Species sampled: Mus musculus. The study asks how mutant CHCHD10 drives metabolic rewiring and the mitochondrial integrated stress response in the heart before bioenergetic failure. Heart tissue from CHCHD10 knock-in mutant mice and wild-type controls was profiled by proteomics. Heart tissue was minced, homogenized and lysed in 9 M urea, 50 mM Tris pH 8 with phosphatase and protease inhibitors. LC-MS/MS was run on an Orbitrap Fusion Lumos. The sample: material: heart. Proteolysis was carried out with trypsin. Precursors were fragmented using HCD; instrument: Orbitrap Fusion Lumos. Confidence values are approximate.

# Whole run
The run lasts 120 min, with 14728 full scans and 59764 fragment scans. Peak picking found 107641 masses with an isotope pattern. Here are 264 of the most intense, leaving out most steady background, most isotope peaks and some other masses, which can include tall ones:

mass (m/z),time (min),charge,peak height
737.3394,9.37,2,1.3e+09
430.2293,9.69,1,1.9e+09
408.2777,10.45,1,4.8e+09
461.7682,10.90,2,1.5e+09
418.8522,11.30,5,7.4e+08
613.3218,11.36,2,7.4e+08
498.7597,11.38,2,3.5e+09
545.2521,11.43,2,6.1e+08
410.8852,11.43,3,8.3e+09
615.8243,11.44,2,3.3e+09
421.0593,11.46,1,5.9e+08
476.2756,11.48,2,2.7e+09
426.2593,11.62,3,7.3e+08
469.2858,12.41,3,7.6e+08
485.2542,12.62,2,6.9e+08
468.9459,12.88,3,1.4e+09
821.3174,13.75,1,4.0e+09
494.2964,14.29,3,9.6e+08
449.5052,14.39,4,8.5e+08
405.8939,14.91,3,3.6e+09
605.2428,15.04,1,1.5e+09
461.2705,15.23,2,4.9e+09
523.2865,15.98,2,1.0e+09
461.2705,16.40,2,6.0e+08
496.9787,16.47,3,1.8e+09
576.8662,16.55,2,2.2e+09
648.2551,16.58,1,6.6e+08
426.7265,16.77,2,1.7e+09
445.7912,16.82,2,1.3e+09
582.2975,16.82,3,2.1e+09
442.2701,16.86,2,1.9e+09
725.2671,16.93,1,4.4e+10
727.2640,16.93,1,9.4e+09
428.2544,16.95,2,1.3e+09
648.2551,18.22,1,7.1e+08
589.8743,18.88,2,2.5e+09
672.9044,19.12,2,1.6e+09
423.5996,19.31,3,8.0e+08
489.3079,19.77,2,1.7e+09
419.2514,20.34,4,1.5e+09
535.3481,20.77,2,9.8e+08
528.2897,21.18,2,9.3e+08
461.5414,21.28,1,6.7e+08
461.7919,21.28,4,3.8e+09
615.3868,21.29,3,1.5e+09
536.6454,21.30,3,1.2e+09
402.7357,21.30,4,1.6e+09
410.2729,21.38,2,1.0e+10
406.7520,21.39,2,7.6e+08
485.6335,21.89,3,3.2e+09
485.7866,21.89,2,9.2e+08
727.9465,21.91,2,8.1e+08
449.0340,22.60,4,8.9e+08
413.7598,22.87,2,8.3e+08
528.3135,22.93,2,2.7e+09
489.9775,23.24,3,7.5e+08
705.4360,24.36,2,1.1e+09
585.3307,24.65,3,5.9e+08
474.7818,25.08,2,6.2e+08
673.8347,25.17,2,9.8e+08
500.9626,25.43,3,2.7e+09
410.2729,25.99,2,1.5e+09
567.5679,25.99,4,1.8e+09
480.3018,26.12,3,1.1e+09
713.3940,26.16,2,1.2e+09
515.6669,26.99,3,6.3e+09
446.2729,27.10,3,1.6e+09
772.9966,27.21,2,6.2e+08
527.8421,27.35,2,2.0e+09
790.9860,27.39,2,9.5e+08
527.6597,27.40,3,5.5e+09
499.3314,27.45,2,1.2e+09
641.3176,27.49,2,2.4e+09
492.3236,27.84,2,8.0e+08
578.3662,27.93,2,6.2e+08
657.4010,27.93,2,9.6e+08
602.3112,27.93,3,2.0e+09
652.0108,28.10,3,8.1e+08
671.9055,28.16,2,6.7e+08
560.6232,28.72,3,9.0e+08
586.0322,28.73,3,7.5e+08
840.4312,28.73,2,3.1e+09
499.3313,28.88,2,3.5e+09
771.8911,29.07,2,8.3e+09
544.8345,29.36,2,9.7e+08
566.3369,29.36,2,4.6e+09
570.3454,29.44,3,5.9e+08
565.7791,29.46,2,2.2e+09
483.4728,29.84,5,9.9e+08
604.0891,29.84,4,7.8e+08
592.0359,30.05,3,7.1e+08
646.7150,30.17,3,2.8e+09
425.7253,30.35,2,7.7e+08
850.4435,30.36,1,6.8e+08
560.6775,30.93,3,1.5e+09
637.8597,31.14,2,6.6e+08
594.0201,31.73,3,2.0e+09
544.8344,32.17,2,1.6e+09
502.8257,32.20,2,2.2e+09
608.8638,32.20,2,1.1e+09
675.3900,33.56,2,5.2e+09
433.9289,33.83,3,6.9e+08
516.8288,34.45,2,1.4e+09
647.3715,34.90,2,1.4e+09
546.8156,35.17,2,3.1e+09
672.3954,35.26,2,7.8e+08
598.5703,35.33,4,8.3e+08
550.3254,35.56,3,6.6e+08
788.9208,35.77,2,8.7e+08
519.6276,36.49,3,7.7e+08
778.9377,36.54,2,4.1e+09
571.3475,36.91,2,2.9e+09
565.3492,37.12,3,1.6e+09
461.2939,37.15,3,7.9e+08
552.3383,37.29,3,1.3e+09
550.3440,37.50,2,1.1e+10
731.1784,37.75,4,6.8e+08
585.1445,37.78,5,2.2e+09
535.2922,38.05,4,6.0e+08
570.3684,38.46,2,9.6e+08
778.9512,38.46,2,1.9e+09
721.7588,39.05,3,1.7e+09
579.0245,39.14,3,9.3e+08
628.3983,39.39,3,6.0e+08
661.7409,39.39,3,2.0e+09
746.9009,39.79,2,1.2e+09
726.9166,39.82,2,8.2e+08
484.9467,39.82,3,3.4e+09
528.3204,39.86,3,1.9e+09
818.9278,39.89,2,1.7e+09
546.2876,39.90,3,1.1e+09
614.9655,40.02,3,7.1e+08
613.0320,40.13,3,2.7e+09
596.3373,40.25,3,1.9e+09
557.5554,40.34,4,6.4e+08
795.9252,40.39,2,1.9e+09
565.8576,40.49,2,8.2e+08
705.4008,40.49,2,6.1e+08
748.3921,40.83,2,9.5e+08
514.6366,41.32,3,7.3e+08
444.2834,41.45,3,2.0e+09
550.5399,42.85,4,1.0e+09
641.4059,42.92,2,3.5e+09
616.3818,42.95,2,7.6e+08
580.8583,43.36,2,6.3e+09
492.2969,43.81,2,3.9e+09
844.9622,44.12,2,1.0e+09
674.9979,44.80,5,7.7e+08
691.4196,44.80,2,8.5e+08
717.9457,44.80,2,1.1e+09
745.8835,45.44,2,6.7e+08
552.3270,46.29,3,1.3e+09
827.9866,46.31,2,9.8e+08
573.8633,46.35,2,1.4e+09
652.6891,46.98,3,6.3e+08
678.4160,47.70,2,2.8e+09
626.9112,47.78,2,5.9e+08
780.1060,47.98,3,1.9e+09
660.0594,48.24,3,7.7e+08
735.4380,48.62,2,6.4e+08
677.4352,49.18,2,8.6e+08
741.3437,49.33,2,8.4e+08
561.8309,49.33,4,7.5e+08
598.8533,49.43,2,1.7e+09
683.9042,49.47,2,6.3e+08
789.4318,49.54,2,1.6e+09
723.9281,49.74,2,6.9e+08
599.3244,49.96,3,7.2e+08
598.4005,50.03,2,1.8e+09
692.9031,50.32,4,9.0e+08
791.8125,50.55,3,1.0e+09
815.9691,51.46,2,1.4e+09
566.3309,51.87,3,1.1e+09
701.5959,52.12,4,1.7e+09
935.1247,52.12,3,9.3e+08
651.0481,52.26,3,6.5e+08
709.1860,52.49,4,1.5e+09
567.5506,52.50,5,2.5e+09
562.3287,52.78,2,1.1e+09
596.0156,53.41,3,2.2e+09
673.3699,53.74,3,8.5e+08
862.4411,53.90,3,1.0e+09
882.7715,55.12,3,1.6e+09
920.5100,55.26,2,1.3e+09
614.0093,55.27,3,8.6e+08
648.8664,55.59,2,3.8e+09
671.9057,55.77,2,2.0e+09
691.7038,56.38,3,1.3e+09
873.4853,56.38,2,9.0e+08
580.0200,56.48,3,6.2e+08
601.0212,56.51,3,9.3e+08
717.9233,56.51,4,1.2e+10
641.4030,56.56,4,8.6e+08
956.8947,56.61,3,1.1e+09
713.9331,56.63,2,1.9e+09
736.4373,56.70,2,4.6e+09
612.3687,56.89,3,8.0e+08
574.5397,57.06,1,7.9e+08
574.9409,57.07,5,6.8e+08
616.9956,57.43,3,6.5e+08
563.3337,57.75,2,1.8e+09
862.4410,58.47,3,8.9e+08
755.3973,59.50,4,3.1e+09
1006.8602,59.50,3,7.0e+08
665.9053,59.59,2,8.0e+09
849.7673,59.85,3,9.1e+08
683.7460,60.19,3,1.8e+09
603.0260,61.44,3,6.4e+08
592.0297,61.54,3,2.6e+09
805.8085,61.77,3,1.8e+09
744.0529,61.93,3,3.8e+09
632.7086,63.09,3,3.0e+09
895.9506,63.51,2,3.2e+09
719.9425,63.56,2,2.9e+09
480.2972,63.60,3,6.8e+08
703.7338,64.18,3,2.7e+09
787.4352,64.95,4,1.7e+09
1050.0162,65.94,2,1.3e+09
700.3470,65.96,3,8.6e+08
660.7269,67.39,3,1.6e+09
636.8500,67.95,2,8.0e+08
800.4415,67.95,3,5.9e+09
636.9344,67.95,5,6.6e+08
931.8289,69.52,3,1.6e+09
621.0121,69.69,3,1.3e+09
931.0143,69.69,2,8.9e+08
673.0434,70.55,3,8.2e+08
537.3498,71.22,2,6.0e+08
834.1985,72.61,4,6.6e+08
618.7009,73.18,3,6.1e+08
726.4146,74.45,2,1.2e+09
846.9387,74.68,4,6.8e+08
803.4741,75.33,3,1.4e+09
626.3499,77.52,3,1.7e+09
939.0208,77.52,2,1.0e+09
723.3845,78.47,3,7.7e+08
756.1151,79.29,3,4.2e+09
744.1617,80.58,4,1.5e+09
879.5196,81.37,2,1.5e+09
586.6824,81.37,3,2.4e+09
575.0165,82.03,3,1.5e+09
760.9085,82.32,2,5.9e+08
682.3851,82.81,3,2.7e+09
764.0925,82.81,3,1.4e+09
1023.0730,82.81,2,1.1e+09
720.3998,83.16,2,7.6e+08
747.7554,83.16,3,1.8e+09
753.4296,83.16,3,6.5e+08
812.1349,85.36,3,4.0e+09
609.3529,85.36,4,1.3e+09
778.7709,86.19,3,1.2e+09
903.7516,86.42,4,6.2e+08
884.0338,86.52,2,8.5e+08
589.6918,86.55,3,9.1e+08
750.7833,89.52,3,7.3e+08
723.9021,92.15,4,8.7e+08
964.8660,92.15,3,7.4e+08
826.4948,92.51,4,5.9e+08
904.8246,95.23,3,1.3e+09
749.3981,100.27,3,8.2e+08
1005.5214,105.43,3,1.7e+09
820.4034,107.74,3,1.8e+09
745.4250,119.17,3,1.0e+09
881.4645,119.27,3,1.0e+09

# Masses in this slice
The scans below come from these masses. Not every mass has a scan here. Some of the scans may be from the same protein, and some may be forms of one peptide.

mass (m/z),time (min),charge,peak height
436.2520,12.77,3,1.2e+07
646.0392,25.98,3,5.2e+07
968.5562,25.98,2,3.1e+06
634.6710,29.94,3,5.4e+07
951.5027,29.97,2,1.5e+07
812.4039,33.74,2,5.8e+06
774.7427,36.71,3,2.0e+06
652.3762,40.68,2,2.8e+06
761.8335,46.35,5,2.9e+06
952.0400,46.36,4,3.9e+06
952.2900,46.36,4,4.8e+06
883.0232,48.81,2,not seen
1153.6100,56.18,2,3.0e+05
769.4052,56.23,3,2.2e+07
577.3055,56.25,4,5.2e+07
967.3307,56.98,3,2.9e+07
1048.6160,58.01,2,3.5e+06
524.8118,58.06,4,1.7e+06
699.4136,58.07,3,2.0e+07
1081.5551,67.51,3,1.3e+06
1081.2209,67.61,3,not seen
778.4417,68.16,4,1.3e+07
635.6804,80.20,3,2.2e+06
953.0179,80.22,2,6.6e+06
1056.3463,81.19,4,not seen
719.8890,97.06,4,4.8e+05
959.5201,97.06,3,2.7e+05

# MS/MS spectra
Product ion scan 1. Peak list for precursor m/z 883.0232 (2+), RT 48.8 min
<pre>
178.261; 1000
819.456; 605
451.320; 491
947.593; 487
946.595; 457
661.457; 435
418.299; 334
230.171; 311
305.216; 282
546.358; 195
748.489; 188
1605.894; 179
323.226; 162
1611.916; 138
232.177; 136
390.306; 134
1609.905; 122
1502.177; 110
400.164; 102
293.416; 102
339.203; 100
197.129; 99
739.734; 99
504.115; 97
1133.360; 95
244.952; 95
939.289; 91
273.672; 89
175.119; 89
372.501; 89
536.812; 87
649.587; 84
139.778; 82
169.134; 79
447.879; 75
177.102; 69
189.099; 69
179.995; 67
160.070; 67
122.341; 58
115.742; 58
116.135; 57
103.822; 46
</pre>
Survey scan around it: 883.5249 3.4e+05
Annotation: 305.216 cleaved tag, 390.306 a(1)+, 418.299 b(1)+, 451.320 y(1)+, 546.358 b(2)+, 661.457 y(3)+, 748.489 y(4)+, 819.456 b(5)+, 946.595 y(6)+, 947.593 y(6)+ isotope
ID: [TMTpro]-LQTGDPTSPIK[TMTpro] [confident, 99%]

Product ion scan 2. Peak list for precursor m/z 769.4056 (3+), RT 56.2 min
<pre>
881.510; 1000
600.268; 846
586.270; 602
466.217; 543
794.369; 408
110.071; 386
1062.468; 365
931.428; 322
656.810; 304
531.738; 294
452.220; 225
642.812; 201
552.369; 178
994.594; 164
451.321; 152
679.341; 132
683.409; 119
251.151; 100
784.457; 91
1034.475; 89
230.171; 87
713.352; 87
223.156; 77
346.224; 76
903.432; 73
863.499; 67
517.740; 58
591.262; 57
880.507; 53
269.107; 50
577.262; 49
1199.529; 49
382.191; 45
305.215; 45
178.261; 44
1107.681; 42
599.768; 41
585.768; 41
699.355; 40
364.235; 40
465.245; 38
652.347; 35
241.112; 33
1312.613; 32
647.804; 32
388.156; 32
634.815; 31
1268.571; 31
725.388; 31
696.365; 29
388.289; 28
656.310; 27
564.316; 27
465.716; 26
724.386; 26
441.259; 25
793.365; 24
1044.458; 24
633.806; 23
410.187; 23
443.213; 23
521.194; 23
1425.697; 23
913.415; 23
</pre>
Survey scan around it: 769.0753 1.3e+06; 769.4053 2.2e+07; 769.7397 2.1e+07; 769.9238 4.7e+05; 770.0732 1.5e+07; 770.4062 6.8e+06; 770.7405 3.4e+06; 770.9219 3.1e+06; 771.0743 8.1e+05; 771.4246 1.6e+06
Annotation: 110.071 H immonium, 223.156 HL-CO internal, 241.112 HM-CO internal, 251.151 HL internal, 269.107 HM internal, 305.215 cleaved tag, 364.235 HLI internal, 382.191 MHL internal, 441.259 y(5)++, 451.321 y(1)+, 465.245 b(1)+, 466.217 b(5)++, 521.194 DHMH internal, 531.738 b(6)++, 552.369 y(2)+, 564.316 b(2)+, 591.262 b(7)-H2O++, 600.268 b(7)++, 647.804 b(8)-H2O++, 656.810 b(8)++, 679.341 b(3)+, 683.409 y(3)+, 713.352 b(9)++, 784.457 y(4)+, 794.369 b(4)+, 863.499 y(5)-H2O+, 881.510 y(5)+, 903.432 a(5)+, 913.415 b(5)-H2O+, 931.428 b(5)+, 994.594 y(6)+, 1034.475 a(6)+, 1044.458 b(6)-H2O+, 1062.468 b(6)+, 1107.681 y(7)+, 1199.529 b(7)+, 1312.613 b(8)+, 1425.697 b(9)+
ID: [TMTpro]-C[Carbamidomethyl]VDDHMHLIPTMTK[TMTpro] [confident, 99%]

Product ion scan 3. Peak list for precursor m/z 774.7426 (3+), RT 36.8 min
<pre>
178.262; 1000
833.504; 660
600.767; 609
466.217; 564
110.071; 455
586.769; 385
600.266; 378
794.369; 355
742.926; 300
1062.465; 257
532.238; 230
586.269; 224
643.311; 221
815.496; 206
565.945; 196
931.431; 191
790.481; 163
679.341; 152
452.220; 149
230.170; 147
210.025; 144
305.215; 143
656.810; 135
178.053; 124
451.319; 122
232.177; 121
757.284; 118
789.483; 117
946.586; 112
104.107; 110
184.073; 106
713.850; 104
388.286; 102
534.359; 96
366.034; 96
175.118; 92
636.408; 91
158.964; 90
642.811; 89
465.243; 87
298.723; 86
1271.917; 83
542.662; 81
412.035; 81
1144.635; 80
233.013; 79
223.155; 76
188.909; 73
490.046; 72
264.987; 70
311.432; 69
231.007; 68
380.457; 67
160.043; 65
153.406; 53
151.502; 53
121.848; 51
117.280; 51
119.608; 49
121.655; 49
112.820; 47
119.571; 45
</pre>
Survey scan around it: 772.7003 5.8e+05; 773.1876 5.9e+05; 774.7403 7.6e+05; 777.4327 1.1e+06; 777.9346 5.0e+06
Relative to scan 2, the neutral mass is about 16.01 Da heavier. Shared peaks include scan 2's b(3)+, b(4)+, b(5)+, b(5)++, b(6)+, b(7)++, b(8)++ and y(1)+.
Annotation: 110.071 H immonium, 305.215 cleaved tag, 451.319 y(1)+, 465.243 b(1)+, 466.217 b(5)++, 534.359 y(2)-H2O+, 600.266 b(7)++, 656.810 b(8)++, 679.341 b(3)+, 794.369 b(4)+, 833.504 y(5)-CH4SO+, 931.431 b(5)+, 946.586 y(6)-CH4SO+, 1062.465 b(6)+
ID: [TMTpro]-C[Carbamidomethyl]VDDHMHLIPTM[Oxidation]TK[TMTpro] [fairly confident, 90%]

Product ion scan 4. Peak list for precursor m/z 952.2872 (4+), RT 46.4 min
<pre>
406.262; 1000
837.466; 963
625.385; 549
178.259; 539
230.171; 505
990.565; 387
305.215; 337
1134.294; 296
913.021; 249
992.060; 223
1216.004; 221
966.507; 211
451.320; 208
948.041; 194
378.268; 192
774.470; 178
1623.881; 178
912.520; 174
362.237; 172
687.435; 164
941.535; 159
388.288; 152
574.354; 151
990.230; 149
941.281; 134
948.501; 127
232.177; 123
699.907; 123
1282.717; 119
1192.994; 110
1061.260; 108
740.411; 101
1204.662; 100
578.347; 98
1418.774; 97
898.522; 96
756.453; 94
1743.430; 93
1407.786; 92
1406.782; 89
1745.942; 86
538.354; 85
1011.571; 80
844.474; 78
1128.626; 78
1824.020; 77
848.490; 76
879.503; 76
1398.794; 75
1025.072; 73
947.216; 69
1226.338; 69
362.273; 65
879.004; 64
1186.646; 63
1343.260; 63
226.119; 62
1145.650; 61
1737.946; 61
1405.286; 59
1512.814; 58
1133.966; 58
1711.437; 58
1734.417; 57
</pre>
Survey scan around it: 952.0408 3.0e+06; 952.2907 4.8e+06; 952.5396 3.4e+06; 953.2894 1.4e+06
Annotation: 226.119 PQ internal, 305.215 cleaved tag, 378.268 a(1)+, 406.262 b(1)+, 451.320 y(1)+, 538.354 y(2)+, 574.354 b(3)+, 578.347 b(8)++, 625.385 y(3)+, 687.435 b(4)+, 699.907 y(7)++, 740.411 y(4)+, 756.453 y(8)++, 774.470 b(5)+, 837.466 y(5)+, 848.490 b(13)++, 879.004 y(11)++, 879.503 y(11)++ isotope, 912.520 b(14)++, 913.021 b(14)++ isotope, 947.216 b(21)+++, 948.501 y(6)-H2O+, 966.507 y(6)+, 990.230 b(22)+++, 990.565 b(22)+++ isotope, 1025.072 b(16)++, 1133.966 y(26)+++, 1134.294 y(26)+++ isotope, 1398.794 y(7)+, 1824.020 b(14)+
ID: [TMTpro]-TPALSPQRPLTTQQPQSGTLK[TMTpro]EPDSSK[TMTpro] selected as M+1 [tentative, 50%]; alternatively [TMTpro]-TPALSPQRPLTTQQPQ[Deamidated]SGTLK[TMTpro]EPDSSK[TMTpro] [doubtful, 35%]; alternatively other [doubtful, 15%]

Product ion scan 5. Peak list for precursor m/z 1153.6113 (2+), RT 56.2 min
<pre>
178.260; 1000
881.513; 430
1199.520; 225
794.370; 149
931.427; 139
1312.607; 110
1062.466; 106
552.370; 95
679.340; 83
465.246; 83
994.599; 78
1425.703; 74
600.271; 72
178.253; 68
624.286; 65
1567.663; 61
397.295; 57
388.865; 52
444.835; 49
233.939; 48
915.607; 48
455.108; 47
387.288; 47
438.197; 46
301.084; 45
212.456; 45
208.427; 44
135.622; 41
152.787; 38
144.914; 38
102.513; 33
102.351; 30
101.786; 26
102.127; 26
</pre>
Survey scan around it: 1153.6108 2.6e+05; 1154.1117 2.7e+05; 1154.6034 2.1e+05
The same neutral mass as scan 2, in a different charge state and at about the same time. Recurring here: scan 2's b(6)+, b(7)+, b(7)++, b(8)+, b(9)+, y(2)+, y(5)+ and y(6)+.
Annotation: 465.246 b(1)+, 552.370 y(2)+, 600.271 b(7)++, 679.340 b(3)+, 794.370 b(4)+, 881.513 y(5)+, 931.427 b(5)+, 994.599 y(6)+, 1062.466 b(6)+, 1199.520 b(7)+, 1312.607 b(8)+, 1425.703 b(9)+
ID: [TMTpro]-C[Carbamidomethyl]VDDHMHLIPTMTK[TMTpro] [fairly confident, 90%]

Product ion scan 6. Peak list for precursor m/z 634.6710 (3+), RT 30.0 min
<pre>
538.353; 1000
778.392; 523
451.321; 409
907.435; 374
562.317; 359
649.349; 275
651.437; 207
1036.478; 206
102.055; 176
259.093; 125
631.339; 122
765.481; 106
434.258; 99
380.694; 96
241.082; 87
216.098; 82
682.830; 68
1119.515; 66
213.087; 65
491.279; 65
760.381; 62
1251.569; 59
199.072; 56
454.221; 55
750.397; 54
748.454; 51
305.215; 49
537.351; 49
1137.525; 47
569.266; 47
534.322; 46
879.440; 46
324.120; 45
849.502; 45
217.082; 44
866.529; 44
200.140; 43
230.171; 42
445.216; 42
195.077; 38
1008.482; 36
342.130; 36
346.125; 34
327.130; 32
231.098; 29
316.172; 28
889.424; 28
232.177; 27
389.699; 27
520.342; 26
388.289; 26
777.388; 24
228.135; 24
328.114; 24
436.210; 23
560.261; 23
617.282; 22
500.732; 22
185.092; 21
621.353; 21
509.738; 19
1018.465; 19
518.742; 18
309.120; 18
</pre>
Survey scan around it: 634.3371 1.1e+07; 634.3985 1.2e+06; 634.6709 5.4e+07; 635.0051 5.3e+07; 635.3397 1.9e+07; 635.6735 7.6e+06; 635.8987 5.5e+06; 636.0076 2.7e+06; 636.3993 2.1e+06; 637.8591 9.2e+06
Annotation: 102.055 E immonium, 199.072 SE-H2O internal, 200.140 NL-CO internal, 213.087 ET-H2O internal, 216.098 TN internal, 217.082 SE internal, 228.135 NL internal, 231.098 ET internal, 241.082 EE-H2O internal, 259.093 EE internal, 305.215 cleaved tag, 328.114 SEE-H2O internal, 346.125 SEE internal, 434.258 b(1)+, 451.321 y(1)+, 491.279 b(2)+, 520.342 y(2)-H2O+, 534.322 a(3)+, 538.353 y(2)+, 562.317 b(3)+, 621.353 a(4)+, 631.339 b(4)-H2O+, 649.349 b(4)+, 651.437 y(3)+, 748.454 y(4)-NH3+, 750.397 a(5)+, 760.381 b(5)-H2O+, 765.481 y(4)+, 778.392 b(5)+, 849.502 y(5)-NH3+, 866.529 y(5)+, 879.440 a(6)+, 889.424 b(6)-H2O+, 907.435 b(6)+, 1008.482 a(7)+, 1018.465 b(7)-H2O+, 1036.478 b(7)+, 1119.515 b(8)-H2O+, 1137.525 b(8)+, 1251.569 b(9)+
ID: [TMTpro]-EGASEEETNLSK[TMTpro] [confident, 99%]

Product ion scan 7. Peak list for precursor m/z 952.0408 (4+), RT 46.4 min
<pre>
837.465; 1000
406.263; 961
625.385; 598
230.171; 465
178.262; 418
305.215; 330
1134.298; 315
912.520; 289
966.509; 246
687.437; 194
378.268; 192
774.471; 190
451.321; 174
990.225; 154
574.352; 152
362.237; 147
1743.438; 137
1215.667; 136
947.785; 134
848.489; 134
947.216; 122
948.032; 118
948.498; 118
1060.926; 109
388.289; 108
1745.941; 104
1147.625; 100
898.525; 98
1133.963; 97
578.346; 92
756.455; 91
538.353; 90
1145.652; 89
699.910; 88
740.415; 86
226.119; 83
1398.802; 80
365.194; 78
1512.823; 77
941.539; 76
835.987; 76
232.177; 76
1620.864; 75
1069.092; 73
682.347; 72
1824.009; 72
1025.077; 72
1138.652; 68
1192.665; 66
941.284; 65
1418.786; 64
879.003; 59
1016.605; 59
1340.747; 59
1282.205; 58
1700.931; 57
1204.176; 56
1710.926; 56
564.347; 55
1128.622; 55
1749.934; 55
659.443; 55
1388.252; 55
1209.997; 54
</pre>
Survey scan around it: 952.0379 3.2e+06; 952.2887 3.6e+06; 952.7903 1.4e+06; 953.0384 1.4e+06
Annotation: 226.119 PQ internal, 305.215 cleaved tag, 378.268 a(1)+, 406.263 b(1)+, 451.321 y(1)+, 538.353 y(2)+, 574.352 b(3)+, 578.346 b(8)++, 625.385 y(3)+, 659.443 a(4)+, 687.437 b(4)+, 699.910 y(7)++, 740.415 y(4)+, 756.455 y(8)++, 774.471 b(5)+, 837.465 y(5)+, 848.489 b(13)++, 879.003 y(11)++, 912.520 b(14)++, 947.216 b(21)+++, 947.785 p-NH3++++, 948.032 p-NH3++++ isotope, 948.498 y(6)-H2O+, 966.509 y(6)+, 990.225 b(22)+++, 1025.077 b(16)++, 1060.926 b(24)+++, 1133.963 y(26)+++, 1134.298 y(26)+++ isotope, 1138.652 b(8)-NH3+, 1147.625 b(19)++, 1204.176 b(20)++, 1398.802 y(7)+
ID: [TMTpro]-TPALSPQRPLTTQQPQSGTLK[TMTpro]EPDSSK[TMTpro] [confident, 99%]

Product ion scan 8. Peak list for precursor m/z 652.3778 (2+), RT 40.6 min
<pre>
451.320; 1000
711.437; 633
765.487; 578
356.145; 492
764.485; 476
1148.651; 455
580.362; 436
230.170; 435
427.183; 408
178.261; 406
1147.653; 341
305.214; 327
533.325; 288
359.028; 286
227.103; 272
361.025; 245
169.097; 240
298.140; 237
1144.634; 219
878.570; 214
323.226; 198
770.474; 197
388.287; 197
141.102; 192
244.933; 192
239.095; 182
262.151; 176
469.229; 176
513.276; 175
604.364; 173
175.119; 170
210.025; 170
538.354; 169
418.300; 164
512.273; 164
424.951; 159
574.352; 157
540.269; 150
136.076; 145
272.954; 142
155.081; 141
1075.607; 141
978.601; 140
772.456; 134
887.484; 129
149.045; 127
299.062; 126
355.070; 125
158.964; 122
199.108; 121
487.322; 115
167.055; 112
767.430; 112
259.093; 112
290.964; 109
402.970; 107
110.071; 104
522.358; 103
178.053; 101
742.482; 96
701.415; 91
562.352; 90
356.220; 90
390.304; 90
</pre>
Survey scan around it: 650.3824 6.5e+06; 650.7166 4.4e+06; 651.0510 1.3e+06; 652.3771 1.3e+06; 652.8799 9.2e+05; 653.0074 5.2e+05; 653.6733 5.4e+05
Annotation: 141.102 a(2)+, 169.097 b(2)+, 298.140 b(3)+, 305.214 cleaved tag, 356.145 PEE internal, 356.220 EIL internal, 427.183 b(4)+, 451.320 y(1)+, 469.229 PEEI internal, 512.273 a(5)+, 540.269 b(5)+, 562.352 y(2)-H2O+, 580.362 y(2)+, 764.485 y(4)+
ID: APEEILAEK[TMTpro] [confident, 99%]

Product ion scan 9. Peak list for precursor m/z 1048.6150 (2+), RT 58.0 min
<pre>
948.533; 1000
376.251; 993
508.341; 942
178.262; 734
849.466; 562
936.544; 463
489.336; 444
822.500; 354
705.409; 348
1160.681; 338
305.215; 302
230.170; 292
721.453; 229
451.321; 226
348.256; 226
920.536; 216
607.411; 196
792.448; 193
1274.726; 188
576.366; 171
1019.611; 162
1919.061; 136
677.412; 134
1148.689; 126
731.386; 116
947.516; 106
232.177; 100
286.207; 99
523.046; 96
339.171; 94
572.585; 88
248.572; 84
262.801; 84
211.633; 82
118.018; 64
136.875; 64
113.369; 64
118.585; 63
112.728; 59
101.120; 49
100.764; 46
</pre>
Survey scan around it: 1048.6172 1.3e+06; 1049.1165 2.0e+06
Annotation: 305.215 cleaved tag, 348.256 a(1)+, 376.251 b(1)+, 451.321 y(1)+, 489.336 b(2)+, 508.341 y(2)+, 576.366 b(3)+, 607.411 y(3)+, 677.412 a(4)+, 705.409 b(4)+, 721.453 y(4)+, 792.448 b(5)+, 822.500 y(5)+, 849.466 b(6)+, 920.536 a(7)+, 936.544 y(6)+, 948.533 b(7)+, 1148.689 y(8)+, 1160.681 b(9)+, 1274.726 b(10)+
ID: [TMTpro]-AISESGVVINTNVGK[TMTpro] [confident, 99%]

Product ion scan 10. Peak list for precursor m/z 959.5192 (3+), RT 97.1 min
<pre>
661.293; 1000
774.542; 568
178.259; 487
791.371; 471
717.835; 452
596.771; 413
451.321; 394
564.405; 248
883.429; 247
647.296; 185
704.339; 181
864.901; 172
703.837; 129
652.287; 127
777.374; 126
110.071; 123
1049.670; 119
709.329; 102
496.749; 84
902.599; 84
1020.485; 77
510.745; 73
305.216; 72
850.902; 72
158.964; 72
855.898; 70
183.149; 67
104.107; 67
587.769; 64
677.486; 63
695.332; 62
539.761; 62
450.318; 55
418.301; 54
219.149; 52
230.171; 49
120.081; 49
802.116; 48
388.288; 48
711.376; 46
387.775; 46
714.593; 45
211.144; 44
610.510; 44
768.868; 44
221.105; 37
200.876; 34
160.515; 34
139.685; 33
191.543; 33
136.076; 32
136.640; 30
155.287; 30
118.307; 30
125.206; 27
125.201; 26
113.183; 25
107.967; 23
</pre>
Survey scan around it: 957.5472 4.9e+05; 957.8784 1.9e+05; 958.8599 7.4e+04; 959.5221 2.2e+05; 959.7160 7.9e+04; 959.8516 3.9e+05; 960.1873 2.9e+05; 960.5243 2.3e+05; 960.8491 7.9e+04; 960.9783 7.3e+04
Annotation: 110.071 H immonium, 120.081 F immonium, 183.149 PL-CO internal, 211.144 PL internal, 305.216 cleaved tag, 387.775 y(4)++, 451.321 y(1)+, 510.745 b(9)++, 564.405 y(2)+, 587.769 b(11)-H2O++, 596.771 b(11)++, 652.287 b(12)-H2O++, 661.293 b(12)++, 677.486 y(3)+, 711.376 b(6)+, 717.835 b(13)++, 774.542 y(4)+, 791.371 b(14)++, 855.898 b(15)-H2O++, 864.901 b(15)++, 883.429 b(8)+, 902.599 y(6)+, 1020.485 b(9)+, 1049.670 y(7)+
ID: RPQTVEGDHGDEIFFVFGAPLLK[TMTpro] [confident, 99%]

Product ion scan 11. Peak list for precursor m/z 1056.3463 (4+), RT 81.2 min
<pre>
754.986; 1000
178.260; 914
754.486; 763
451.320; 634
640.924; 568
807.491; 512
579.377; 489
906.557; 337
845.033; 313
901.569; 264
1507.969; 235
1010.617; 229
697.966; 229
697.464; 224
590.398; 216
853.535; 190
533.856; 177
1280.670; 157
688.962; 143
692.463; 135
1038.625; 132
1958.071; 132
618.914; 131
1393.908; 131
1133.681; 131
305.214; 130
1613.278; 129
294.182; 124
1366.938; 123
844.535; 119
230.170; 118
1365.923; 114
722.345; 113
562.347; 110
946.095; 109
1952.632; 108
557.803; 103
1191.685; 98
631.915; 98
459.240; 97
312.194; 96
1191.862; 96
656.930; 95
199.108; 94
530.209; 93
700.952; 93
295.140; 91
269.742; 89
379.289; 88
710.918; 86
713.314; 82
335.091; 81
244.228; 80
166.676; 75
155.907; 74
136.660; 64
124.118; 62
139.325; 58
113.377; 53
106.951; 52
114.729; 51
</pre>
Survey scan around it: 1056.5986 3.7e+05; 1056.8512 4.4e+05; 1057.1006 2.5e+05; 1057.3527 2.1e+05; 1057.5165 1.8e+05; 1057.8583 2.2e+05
Annotation: 199.108 PT internal, 294.182 PTI-H2O internal, 305.214 cleaved tag, 312.194 PTI internal, 451.320 y(1)+, 533.856 b(7)++, 562.347 y(2)-NH3+, 579.377 y(2)+, 590.398 b(8)++, 631.915 b(9)-H2O++, 640.924 b(9)++, 692.463 y(3)+, 697.464 b(10)++, 697.966 b(10)++ isotope, 754.486 b(11)++, 754.986 b(11)++ isotope, 807.491 y(4)+, 844.535 b(13)-H2O++, 853.535 b(13)++, 901.569 b(14)-NH3++, 906.557 y(5)+, 1038.625 b(17)++, 1133.681 y(7)+, 1365.923 a(10)+, 1366.938 a(10)+ isotope, 1393.908 b(10)+, 1507.969 b(11)+
ID: RK[TMTpro]PVLPALTINPTIAEGPSPTSEGASEANLVDLQK[TMTpro] [fairly confident, 90%]

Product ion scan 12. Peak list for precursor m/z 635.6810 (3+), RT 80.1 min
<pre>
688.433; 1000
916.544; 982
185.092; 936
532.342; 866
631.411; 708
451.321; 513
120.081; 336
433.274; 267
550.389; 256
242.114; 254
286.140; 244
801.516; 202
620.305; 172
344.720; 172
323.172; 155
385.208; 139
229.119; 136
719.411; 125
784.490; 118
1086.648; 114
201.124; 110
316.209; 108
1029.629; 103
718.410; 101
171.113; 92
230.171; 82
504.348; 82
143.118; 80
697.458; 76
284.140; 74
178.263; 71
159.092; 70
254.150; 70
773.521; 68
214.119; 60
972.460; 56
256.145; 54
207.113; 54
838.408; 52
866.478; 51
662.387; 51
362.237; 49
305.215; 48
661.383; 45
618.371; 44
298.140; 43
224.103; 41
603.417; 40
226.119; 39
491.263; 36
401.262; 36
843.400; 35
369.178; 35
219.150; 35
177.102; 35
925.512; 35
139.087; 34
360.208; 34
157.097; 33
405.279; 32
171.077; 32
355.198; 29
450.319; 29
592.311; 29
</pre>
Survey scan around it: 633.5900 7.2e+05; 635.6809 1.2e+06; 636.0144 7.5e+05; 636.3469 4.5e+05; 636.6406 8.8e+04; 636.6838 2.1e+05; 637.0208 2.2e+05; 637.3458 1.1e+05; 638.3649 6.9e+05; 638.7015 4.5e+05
Annotation: 120.081 F immonium, 159.092 W immonium, 305.215 cleaved tag, 451.321 y(1)+, 550.389 y(2)+, 697.458 y(3)+, 784.490 y(4)+, 838.408 b(8)+
ID: FAPPQPAEPWSFVK[TMTpro] [fairly confident, 85%]; alternatively other [doubtful, 15%]

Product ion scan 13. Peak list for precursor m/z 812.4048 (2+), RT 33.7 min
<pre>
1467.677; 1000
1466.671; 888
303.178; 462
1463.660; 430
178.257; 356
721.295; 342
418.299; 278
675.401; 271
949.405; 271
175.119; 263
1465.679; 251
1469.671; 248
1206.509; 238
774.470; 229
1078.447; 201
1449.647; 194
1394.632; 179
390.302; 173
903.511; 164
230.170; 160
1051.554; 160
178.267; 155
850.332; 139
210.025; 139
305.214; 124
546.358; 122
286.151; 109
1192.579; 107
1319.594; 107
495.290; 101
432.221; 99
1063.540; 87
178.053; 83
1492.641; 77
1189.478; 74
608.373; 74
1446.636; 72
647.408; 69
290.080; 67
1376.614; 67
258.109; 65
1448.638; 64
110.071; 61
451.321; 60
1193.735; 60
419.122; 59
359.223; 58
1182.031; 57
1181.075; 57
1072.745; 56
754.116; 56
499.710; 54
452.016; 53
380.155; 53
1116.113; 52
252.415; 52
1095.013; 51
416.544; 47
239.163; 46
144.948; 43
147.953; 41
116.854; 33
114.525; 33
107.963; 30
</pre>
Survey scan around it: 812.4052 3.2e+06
Annotation: 175.119 y(1)+, 286.151 y(2)-NH3+, 303.178 y(2)+, 305.214 cleaved tag, 390.302 a(1)+, 418.299 b(1)+, 419.122 EC[Carbamidomethyl]E internal, 432.221 y(3)+, 546.358 b(2)+, 647.408 a(3)+, 675.401 b(3)+, 721.295 y(5)+, 774.470 b(4)+, 850.332 y(6)+, 903.511 b(5)+, 949.405 y(7)+, 1063.540 b(6)+, 1078.447 y(8)+, 1189.478 y(9)-NH3+, 1192.579 b(7)+, 1206.509 y(9)+
ID: [TMTpro]-LQEVEC[Carbamidomethyl]EEQR [confident, 99%]

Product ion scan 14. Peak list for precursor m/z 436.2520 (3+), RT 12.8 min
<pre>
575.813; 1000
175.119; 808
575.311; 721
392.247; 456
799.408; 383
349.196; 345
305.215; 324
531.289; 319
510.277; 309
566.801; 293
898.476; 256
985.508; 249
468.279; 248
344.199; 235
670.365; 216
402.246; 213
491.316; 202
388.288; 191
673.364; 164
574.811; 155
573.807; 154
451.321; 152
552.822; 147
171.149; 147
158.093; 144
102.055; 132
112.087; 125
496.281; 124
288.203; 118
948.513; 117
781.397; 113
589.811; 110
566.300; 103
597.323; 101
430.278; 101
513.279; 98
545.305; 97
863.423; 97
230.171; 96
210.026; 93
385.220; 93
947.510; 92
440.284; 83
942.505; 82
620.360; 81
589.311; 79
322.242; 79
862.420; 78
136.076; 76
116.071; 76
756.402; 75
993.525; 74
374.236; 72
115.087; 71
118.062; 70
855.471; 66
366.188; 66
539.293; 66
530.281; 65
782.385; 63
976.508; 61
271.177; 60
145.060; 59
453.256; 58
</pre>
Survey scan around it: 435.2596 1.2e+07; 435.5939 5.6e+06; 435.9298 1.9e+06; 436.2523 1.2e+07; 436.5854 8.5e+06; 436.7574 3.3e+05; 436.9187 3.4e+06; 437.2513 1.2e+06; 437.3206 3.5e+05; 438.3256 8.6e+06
Annotation: 102.055 E immonium, 112.087 R-NH3 immonium, 158.093 y(1)-NH3+, 175.119 y(1)+, 271.177 y(2)-NH3+, 288.203 y(2)+, 305.215 cleaved tag, 344.199 y(5)++, 385.220 y(3)-NH3+, 392.247 b(1)+, 402.246 y(3)+, 453.256 b(5)++, 491.316 b(2)+, 510.277 b(6)++, 513.279 y(4)-H2O+, 531.289 y(4)+, 620.360 b(3)+, 670.365 y(5)-NH3+, 799.408 y(6)-NH3+, 898.476 y(7)-NH3+
ID: [TMTpro]-SVERENIR [confident, 99%]

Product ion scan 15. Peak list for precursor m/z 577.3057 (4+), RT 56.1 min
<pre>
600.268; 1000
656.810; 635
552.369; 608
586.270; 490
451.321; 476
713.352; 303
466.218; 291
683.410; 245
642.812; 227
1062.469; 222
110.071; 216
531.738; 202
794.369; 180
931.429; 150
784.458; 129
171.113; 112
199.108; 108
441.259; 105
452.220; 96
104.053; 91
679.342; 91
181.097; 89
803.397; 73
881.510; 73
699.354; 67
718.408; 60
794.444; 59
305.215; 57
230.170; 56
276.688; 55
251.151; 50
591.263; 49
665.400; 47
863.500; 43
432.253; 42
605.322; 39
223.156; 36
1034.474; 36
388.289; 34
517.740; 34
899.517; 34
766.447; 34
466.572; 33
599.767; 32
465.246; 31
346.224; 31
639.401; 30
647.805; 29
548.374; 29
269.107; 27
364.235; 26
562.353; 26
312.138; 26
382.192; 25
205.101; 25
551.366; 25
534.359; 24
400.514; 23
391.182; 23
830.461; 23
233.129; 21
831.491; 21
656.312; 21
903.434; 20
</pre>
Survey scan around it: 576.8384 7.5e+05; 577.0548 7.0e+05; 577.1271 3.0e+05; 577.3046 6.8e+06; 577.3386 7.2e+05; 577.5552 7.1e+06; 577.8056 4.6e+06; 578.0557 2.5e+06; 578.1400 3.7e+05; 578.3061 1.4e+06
The same neutral mass as scan 2, in a different charge state and at about the same time. Shared peaks include that scan's b(8)++, b(9)++, y(1)+, y(2)+, y(3)+, y(4)+, y(5)+ and y(5)++.
Annotation: 104.053 M immonium, 110.071 H immonium, 171.113 PT-CO internal, 181.097 PT-H2O internal, 199.108 PT internal, 223.156 HL-CO internal, 251.151 HL internal, 269.107 HM internal, 276.688 y(2)++, 305.215 cleaved tag, 364.235 HLI internal, 382.192 MHL internal, 400.514 b(7)+++, 432.253 y(5)-H2O++, 441.259 y(5)++, 451.321 y(1)+, 465.246 b(1)+, 466.218 b(5)++, 531.738 b(6)++, 534.359 y(2)-H2O+, 552.369 y(2)+, 591.263 b(7)-H2O++, 600.268 b(7)++, 647.805 b(8)-H2O++, 656.810 b(8)++, 665.400 y(3)-H2O+, 679.342 b(3)+, 683.410 y(3)+, 713.352 b(9)++, 766.447 y(4)-H2O+, 784.458 y(4)+, 794.369 b(4)+, 803.397 b(11)-H2O++, 863.500 y(5)-H2O+, 881.510 y(5)+, 903.434 a(5)+, 931.429 b(5)+, 1034.474 a(6)+, 1062.469 b(6)+
ID: [TMTpro]-C[Carbamidomethyl]VDDHMHLIPTMTK[TMTpro] [confident, 99%]

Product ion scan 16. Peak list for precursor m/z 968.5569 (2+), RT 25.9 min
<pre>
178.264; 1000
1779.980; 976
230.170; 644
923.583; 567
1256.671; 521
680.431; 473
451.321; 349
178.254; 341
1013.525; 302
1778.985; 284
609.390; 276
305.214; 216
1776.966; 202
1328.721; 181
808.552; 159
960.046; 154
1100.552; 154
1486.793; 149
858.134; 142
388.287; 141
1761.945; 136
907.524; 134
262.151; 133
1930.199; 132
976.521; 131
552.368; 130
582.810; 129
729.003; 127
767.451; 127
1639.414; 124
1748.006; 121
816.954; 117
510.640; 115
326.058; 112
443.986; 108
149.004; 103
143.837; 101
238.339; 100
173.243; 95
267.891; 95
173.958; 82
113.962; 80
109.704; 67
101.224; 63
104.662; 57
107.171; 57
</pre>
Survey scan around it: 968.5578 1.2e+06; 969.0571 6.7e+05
Annotation: 305.214 cleaved tag, 451.321 y(1)+, 552.368 y(2)+, 609.390 y(3)+, 680.431 y(4)+, 808.552 b(2)+, 923.583 b(3)+, 960.046 p-NH3++, 1013.525 y(7)+, 1256.671 b(6)+
ID: [TMTpro]-AK[TMTpro]DSMDAGTK[TMTpro] [confident, 99%]

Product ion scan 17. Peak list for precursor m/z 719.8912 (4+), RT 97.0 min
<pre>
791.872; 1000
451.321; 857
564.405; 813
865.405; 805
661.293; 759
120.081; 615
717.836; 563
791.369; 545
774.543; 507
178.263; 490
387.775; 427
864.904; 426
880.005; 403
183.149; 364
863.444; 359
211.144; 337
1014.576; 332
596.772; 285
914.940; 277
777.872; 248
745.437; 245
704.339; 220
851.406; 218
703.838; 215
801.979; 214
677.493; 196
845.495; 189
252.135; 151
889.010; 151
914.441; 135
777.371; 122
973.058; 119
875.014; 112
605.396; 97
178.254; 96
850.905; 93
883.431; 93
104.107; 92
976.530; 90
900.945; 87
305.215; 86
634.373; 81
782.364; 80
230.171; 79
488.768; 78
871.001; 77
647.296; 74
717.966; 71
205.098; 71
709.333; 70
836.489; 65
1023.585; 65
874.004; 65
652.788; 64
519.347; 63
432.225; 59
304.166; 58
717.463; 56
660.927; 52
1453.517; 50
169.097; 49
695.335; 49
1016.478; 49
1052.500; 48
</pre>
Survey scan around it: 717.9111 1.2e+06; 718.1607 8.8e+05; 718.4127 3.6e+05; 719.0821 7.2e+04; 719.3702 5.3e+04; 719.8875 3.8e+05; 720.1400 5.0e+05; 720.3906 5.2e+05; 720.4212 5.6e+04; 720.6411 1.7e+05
Same neutral mass as scan 10, at another charge and at about the same time. The peaks in common include that scan's b(13)++, b(14)++, b(15)++, y(1)+, y(2)+, y(3)+, y(4)+ and y(4)++.
Annotation: 120.081 F immonium, 169.097 AP internal, 183.149 PL-CO internal, 205.098 FG internal, 211.144 PL internal, 304.166 VFG internal, 305.215 cleaved tag, 387.775 y(4)++, 451.321 y(1)+, 564.405 y(2)+, 596.772 b(11)++, 661.293 b(12)++, 677.493 y(3)+, 717.836 b(13)++, 774.543 y(4)+, 782.364 b(14)-H2O++, 791.369 b(14)++, 791.872 b(14)++ isotope, 864.904 b(15)++, 865.405 b(15)++ isotope, 883.431 b(8)+, 914.441 b(16)++, 914.940 b(16)++ isotope, 1016.478 b(18)++
ID: RPQTVEGDHGDEIFFVFGAPLLK[TMTpro] [confident, 99%]

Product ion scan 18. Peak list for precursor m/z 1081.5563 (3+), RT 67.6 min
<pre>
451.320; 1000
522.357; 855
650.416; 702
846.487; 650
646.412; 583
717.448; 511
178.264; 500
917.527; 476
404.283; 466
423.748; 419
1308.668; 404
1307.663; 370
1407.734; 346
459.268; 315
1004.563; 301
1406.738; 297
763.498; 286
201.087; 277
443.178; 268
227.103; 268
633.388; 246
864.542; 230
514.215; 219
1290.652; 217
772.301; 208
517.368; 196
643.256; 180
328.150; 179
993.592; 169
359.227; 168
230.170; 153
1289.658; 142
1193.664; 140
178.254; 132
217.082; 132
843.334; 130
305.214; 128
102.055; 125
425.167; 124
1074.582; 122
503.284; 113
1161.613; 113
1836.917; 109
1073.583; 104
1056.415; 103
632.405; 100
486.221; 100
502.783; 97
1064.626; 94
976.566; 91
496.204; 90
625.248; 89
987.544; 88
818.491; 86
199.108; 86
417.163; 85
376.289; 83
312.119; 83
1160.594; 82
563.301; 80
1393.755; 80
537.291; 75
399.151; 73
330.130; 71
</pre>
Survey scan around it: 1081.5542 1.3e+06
Annotation: 102.055 E immonium, 199.108 PE-CO internal, 201.087 EA internal, 217.082 SE internal, 227.103 PE internal, 305.214 cleaved tag, 312.119 EAE-H2O internal, 328.150 PET internal, 330.130 EAE internal, 376.289 a(1)+, 404.283 b(1)+, 417.163 ETDA internal, 443.178 PETD internal, 451.320 y(1)+, 514.215 PETDA internal, 517.368 b(2)+, 522.357 y(2)+, 632.405 y(3)-H2O+, 633.388 y(3)-NH3+, 643.256 PETDAE internal, 646.412 b(3)+, 650.416 y(3)+, 717.448 b(4)+, 763.498 y(4)+, 818.491 a(5)+, 846.487 b(5)+, 864.542 y(5)+, 917.527 b(6)+, 976.566 y(6)-NH3+, 993.592 y(6)+, 1004.563 b(7)+, 1064.626 y(7)+, 1073.583 b(8)-H2O+, 1074.582 b(8)-H2O+ isotope, 1193.664 y(8)+, 1289.658 b(10)-H2O+, 1290.652 b(10)-H2O+ isotope, 1307.663 b(10)+, 1308.668 b(10)+ isotope, 1393.755 y(10)+, 1406.738 b(11)+, 1407.734 b(11)+ isotope
ID: [TMTpro]-VLEAEASSSEVPETDAEEAETLQAK[TMTpro] selected as M+1 [confident, 99%]

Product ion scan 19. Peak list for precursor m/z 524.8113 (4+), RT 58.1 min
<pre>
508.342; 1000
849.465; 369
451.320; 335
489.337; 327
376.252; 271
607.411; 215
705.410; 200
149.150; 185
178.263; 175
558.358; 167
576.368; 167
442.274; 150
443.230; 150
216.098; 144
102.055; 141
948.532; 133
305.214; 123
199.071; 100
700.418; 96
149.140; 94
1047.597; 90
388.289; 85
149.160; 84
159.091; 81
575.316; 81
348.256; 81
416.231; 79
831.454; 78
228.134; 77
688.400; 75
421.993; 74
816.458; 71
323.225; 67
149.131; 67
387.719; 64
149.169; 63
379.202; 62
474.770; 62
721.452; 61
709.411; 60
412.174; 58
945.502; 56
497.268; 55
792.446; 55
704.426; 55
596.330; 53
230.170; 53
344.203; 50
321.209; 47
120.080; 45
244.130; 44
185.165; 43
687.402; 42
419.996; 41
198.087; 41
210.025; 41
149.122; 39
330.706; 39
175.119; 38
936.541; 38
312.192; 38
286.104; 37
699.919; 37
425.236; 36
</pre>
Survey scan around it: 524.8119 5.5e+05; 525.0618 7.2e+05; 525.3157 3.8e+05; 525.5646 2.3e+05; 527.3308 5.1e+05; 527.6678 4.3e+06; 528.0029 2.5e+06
Same neutral mass as scan 9, in a different charge state and at about the same time. Recurring here: that scan's b(5)+, b(6)+, b(7)+, y(1)+, y(2)+, y(3)+, y(4)+ and y(6)+.
Annotation: 102.055 E immonium, 198.087 NT-H2O internal, 216.098 NT internal, 228.134 IN internal, 244.130 SGV internal, 305.214 cleaved tag, 348.256 a(1)+, 376.252 b(1)+, 451.320 y(1)+, 489.337 b(2)+, 508.342 y(2)+, 558.358 b(3)-H2O+, 576.368 b(3)+, 607.411 y(3)+, 687.402 b(4)-H2O+, 704.426 y(4)-NH3+, 705.410 b(4)+, 721.452 y(4)+, 792.446 b(5)+, 831.454 b(6)-H2O+, 849.465 b(6)+, 936.541 y(6)+, 948.532 b(7)+, 1047.597 b(8)+
ID: [TMTpro]-AISESGVVINTNVGK[TMTpro] [confident, 99%]

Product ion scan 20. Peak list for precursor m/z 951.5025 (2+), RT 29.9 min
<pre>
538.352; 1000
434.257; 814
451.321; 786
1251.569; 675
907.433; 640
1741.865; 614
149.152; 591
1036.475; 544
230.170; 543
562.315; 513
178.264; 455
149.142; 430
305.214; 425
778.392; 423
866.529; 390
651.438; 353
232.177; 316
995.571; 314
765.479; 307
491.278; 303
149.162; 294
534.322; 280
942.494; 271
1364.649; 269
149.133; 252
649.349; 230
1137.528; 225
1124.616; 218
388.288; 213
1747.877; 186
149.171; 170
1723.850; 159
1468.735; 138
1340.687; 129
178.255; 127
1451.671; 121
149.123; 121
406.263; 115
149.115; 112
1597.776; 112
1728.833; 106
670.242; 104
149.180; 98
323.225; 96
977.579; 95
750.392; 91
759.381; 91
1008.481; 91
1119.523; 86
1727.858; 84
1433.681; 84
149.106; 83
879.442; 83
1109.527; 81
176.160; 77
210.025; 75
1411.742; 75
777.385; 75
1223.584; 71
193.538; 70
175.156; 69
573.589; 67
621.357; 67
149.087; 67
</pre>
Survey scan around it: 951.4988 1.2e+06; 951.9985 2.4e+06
Same neutral mass as scan 6, in a different charge state and at about the same time. The peaks in common include that scan's b(7)+, b(8)+, b(9)+, y(1)+, y(2)+, y(3)+, y(4)+ and y(5)+.
Annotation: 305.214 cleaved tag, 406.263 a(1)+, 434.257 b(1)+, 451.321 y(1)+, 491.278 b(2)+, 534.322 a(3)+, 538.352 y(2)+, 562.315 b(3)+, 621.357 a(4)+, 649.349 b(4)+, 651.438 y(3)+, 750.392 a(5)+, 765.479 y(4)+, 778.392 b(5)+, 866.529 y(5)+, 879.442 a(6)+, 907.433 b(6)+, 942.494 p-H2O++, 995.571 y(6)+, 1008.481 a(7)+, 1036.475 b(7)+, 1109.527 a(8)+, 1119.523 b(8)-H2O+, 1124.616 y(7)+, 1137.528 b(8)+, 1251.569 b(9)+, 1340.687 y(9)+, 1364.649 b(10)+, 1433.681 b(11)-H2O+, 1451.671 b(11)+, 1468.735 y(11)+
ID: [TMTpro]-EGASEEETNLSK[TMTpro] [confident, 99%]

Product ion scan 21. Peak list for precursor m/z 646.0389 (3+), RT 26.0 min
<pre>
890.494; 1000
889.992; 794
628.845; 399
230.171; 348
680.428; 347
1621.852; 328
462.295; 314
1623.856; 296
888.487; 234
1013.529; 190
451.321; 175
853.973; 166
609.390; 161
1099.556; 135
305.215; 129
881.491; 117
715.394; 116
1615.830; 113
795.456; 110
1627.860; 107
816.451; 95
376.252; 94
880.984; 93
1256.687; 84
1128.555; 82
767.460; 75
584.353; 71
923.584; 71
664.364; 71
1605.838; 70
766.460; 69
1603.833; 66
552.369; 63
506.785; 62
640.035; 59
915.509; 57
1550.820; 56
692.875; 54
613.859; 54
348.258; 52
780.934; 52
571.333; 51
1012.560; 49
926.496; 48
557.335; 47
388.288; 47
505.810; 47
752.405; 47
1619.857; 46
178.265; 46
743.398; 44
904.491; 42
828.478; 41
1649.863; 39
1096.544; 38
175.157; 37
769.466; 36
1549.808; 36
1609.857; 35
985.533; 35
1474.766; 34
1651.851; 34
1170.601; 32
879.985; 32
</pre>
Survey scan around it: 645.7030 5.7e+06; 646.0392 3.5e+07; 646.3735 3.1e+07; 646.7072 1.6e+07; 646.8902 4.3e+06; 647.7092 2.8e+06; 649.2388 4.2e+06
The same neutral mass as scan 16, at another charge and at about the same time. The peaks in common include scan 16's b(3)+, b(6)+, y(1)+, y(2)+, y(3)+, y(4)+ and y(7)+.
Annotation: 305.215 cleaved tag, 348.258 a(1)+, 376.252 b(1)+, 451.321 y(1)+, 462.295 b(3)++, 505.810 b(4)++, 552.369 y(2)+, 571.333 b(5)++, 609.390 y(3)+, 628.845 b(6)++, 640.035 p-H2O+++, 664.364 b(7)++, 680.428 y(4)+, 692.875 b(8)++, 743.398 b(9)++, 780.934 y(9)++, 795.456 y(5)+, 923.584 b(3)+, 926.496 y(6)+, 1013.529 y(7)+, 1128.555 y(8)+, 1256.687 b(6)+
ID: [TMTpro]-AK[TMTpro]DSMDAGTK[TMTpro] [confident, 99%]

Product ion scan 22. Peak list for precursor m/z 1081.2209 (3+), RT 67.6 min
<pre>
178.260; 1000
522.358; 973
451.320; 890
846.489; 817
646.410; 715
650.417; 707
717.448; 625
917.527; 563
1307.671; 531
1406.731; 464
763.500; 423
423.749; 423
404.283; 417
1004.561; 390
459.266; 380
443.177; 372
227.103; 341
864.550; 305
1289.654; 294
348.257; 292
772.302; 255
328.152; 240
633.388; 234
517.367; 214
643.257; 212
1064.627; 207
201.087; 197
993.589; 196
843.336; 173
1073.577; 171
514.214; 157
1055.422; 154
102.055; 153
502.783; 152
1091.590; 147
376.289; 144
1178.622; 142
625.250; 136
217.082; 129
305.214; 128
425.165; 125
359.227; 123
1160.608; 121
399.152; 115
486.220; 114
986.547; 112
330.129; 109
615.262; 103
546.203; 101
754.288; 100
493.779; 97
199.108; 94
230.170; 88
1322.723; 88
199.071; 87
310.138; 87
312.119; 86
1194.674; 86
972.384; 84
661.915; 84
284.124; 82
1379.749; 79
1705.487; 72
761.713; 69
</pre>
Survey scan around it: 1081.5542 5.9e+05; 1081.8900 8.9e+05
Annotation: 102.055 E immonium, 199.071 SE-H2O internal, 199.108 PE-CO internal, 201.087 EA internal, 217.082 SE internal, 227.103 PE internal, 305.214 cleaved tag, 310.138 PET-H2O internal, 312.119 EAE-H2O internal, 328.152 PET internal, 330.129 EAE internal, 376.289 a(1)+, 404.283 b(1)+, 443.177 PETD internal, 451.320 y(1)+, 514.214 PETDA internal, 517.367 b(2)+, 522.358 y(2)+, 633.388 y(3)-NH3+, 643.257 PETDAE internal, 646.410 b(3)+, 650.417 y(3)+, 717.448 b(4)+, 763.500 y(4)+, 846.489 b(5)+, 864.550 y(5)+, 917.527 b(6)+, 986.547 b(7)-H2O+, 993.589 y(6)+, 1004.561 b(7)+, 1064.627 y(7)+, 1073.577 b(8)-H2O+, 1091.590 b(8)+, 1160.608 b(9)-H2O+, 1178.622 b(9)+, 1289.654 b(10)-H2O+, 1307.671 b(10)+, 1322.723 y(9)+, 1406.731 b(11)+
ID: [TMTpro]-VLEAEASSSEVPETDAEEAETLQAK[TMTpro] [confident, 99%]

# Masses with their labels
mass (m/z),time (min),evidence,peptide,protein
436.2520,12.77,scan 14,[TMTpro]-SVERENIR,Fam136a
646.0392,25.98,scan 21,[TMTpro]-AK[TMTpro]DSMDAGTK[TMTpro],Fam136a
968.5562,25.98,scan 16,[TMTpro]-AK[TMTpro]DSMDAGTK[TMTpro],Fam136a
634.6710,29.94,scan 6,[TMTpro]-EGASEEETNLSK[TMTpro],Ces1c
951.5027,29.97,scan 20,[TMTpro]-EGASEEETNLSK[TMTpro],Ces1c
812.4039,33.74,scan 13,[TMTpro]-LQEVEC[Carbamidomethyl]EEQR,Snx1
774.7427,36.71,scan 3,[TMTpro]-C[Carbamidomethyl]VDDHMHLIPTM[Oxidation]TK[TMTpro],Fam136a
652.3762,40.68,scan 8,APEEILAEK[TMTpro],Ces1c (or a close relative)
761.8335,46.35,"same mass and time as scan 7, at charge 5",[TMTpro]-TPALSPQRPLTTQQPQSGTLK[TMTpro]EPDSSK[TMTpro],Syn2
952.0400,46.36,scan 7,[TMTpro]-TPALSPQRPLTTQQPQSGTLK[TMTpro]EPDSSK[TMTpro],Syn2
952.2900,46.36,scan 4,[TMTpro]-TPALSPQRPLTTQQPQSGTLK[TMTpro]EPDSSK[TMTpro] selected as M+1 (uncertain),Syn2
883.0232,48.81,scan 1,[TMTpro]-LQTGDPTSPIK[TMTpro],Mtus2
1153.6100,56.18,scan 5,[TMTpro]-C[Carbamidomethyl]VDDHMHLIPTMTK[TMTpro],Fam136a
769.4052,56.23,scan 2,[TMTpro]-C[Carbamidomethyl]VDDHMHLIPTMTK[TMTpro],Fam136a
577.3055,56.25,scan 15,[TMTpro]-C[Carbamidomethyl]VDDHMHLIPTMTK[TMTpro],Fam136a
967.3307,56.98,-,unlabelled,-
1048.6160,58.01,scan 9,[TMTpro]-AISESGVVINTNVGK[TMTpro],Ces1c
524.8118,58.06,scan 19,[TMTpro]-AISESGVVINTNVGK[TMTpro],Ces1c
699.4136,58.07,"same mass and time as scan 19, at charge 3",[TMTpro]-AISESGVVINTNVGK[TMTpro],Ces1c
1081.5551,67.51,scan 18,[TMTpro]-VLEAEASSSEVPETDAEEAETLQAK[TMTpro] selected as M+1,Ehbp1l1
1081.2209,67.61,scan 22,[TMTpro]-VLEAEASSSEVPETDAEEAETLQAK[TMTpro],Ehbp1l1
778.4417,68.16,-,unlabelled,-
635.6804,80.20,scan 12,FAPPQPAEPWSFVK[TMTpro],Ces1c (or a close relative)
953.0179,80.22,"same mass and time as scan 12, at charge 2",FAPPQPAEPWSFVK[TMTpro],Ces1c (or a close relative)
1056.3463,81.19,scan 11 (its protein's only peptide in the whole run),RK[TMTpro]PVLPALTINPTIAEGPSPTSEGASEANLVDLQK[TMTpro],Map2k2 (rests on one peptide)
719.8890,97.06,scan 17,RPQTVEGDHGDEIFFVFGAPLLK[TMTpro],Ces1c
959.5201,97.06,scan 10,RPQTVEGDHGDEIFFVFGAPLLK[TMTpro],Ces1c

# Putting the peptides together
- Scans 2, 3, 5, 14, 15, 16 and 21: 3 peptides of Protein FAM136A (Fam136a, Q9CR98). These scans cover residues 19-26, 90-99 and 114-127 of its 138 residues.
- Scans 6, 8, 9, 10, 12, 17, 19 and 20: 5 peptides of Carboxylesterase 1C (Ces1c, P23953). These scans cover residues 65-78, 243-257, 319-327 and 447-481 of its 554 residues. 2 of the peptides could also come from a close relative.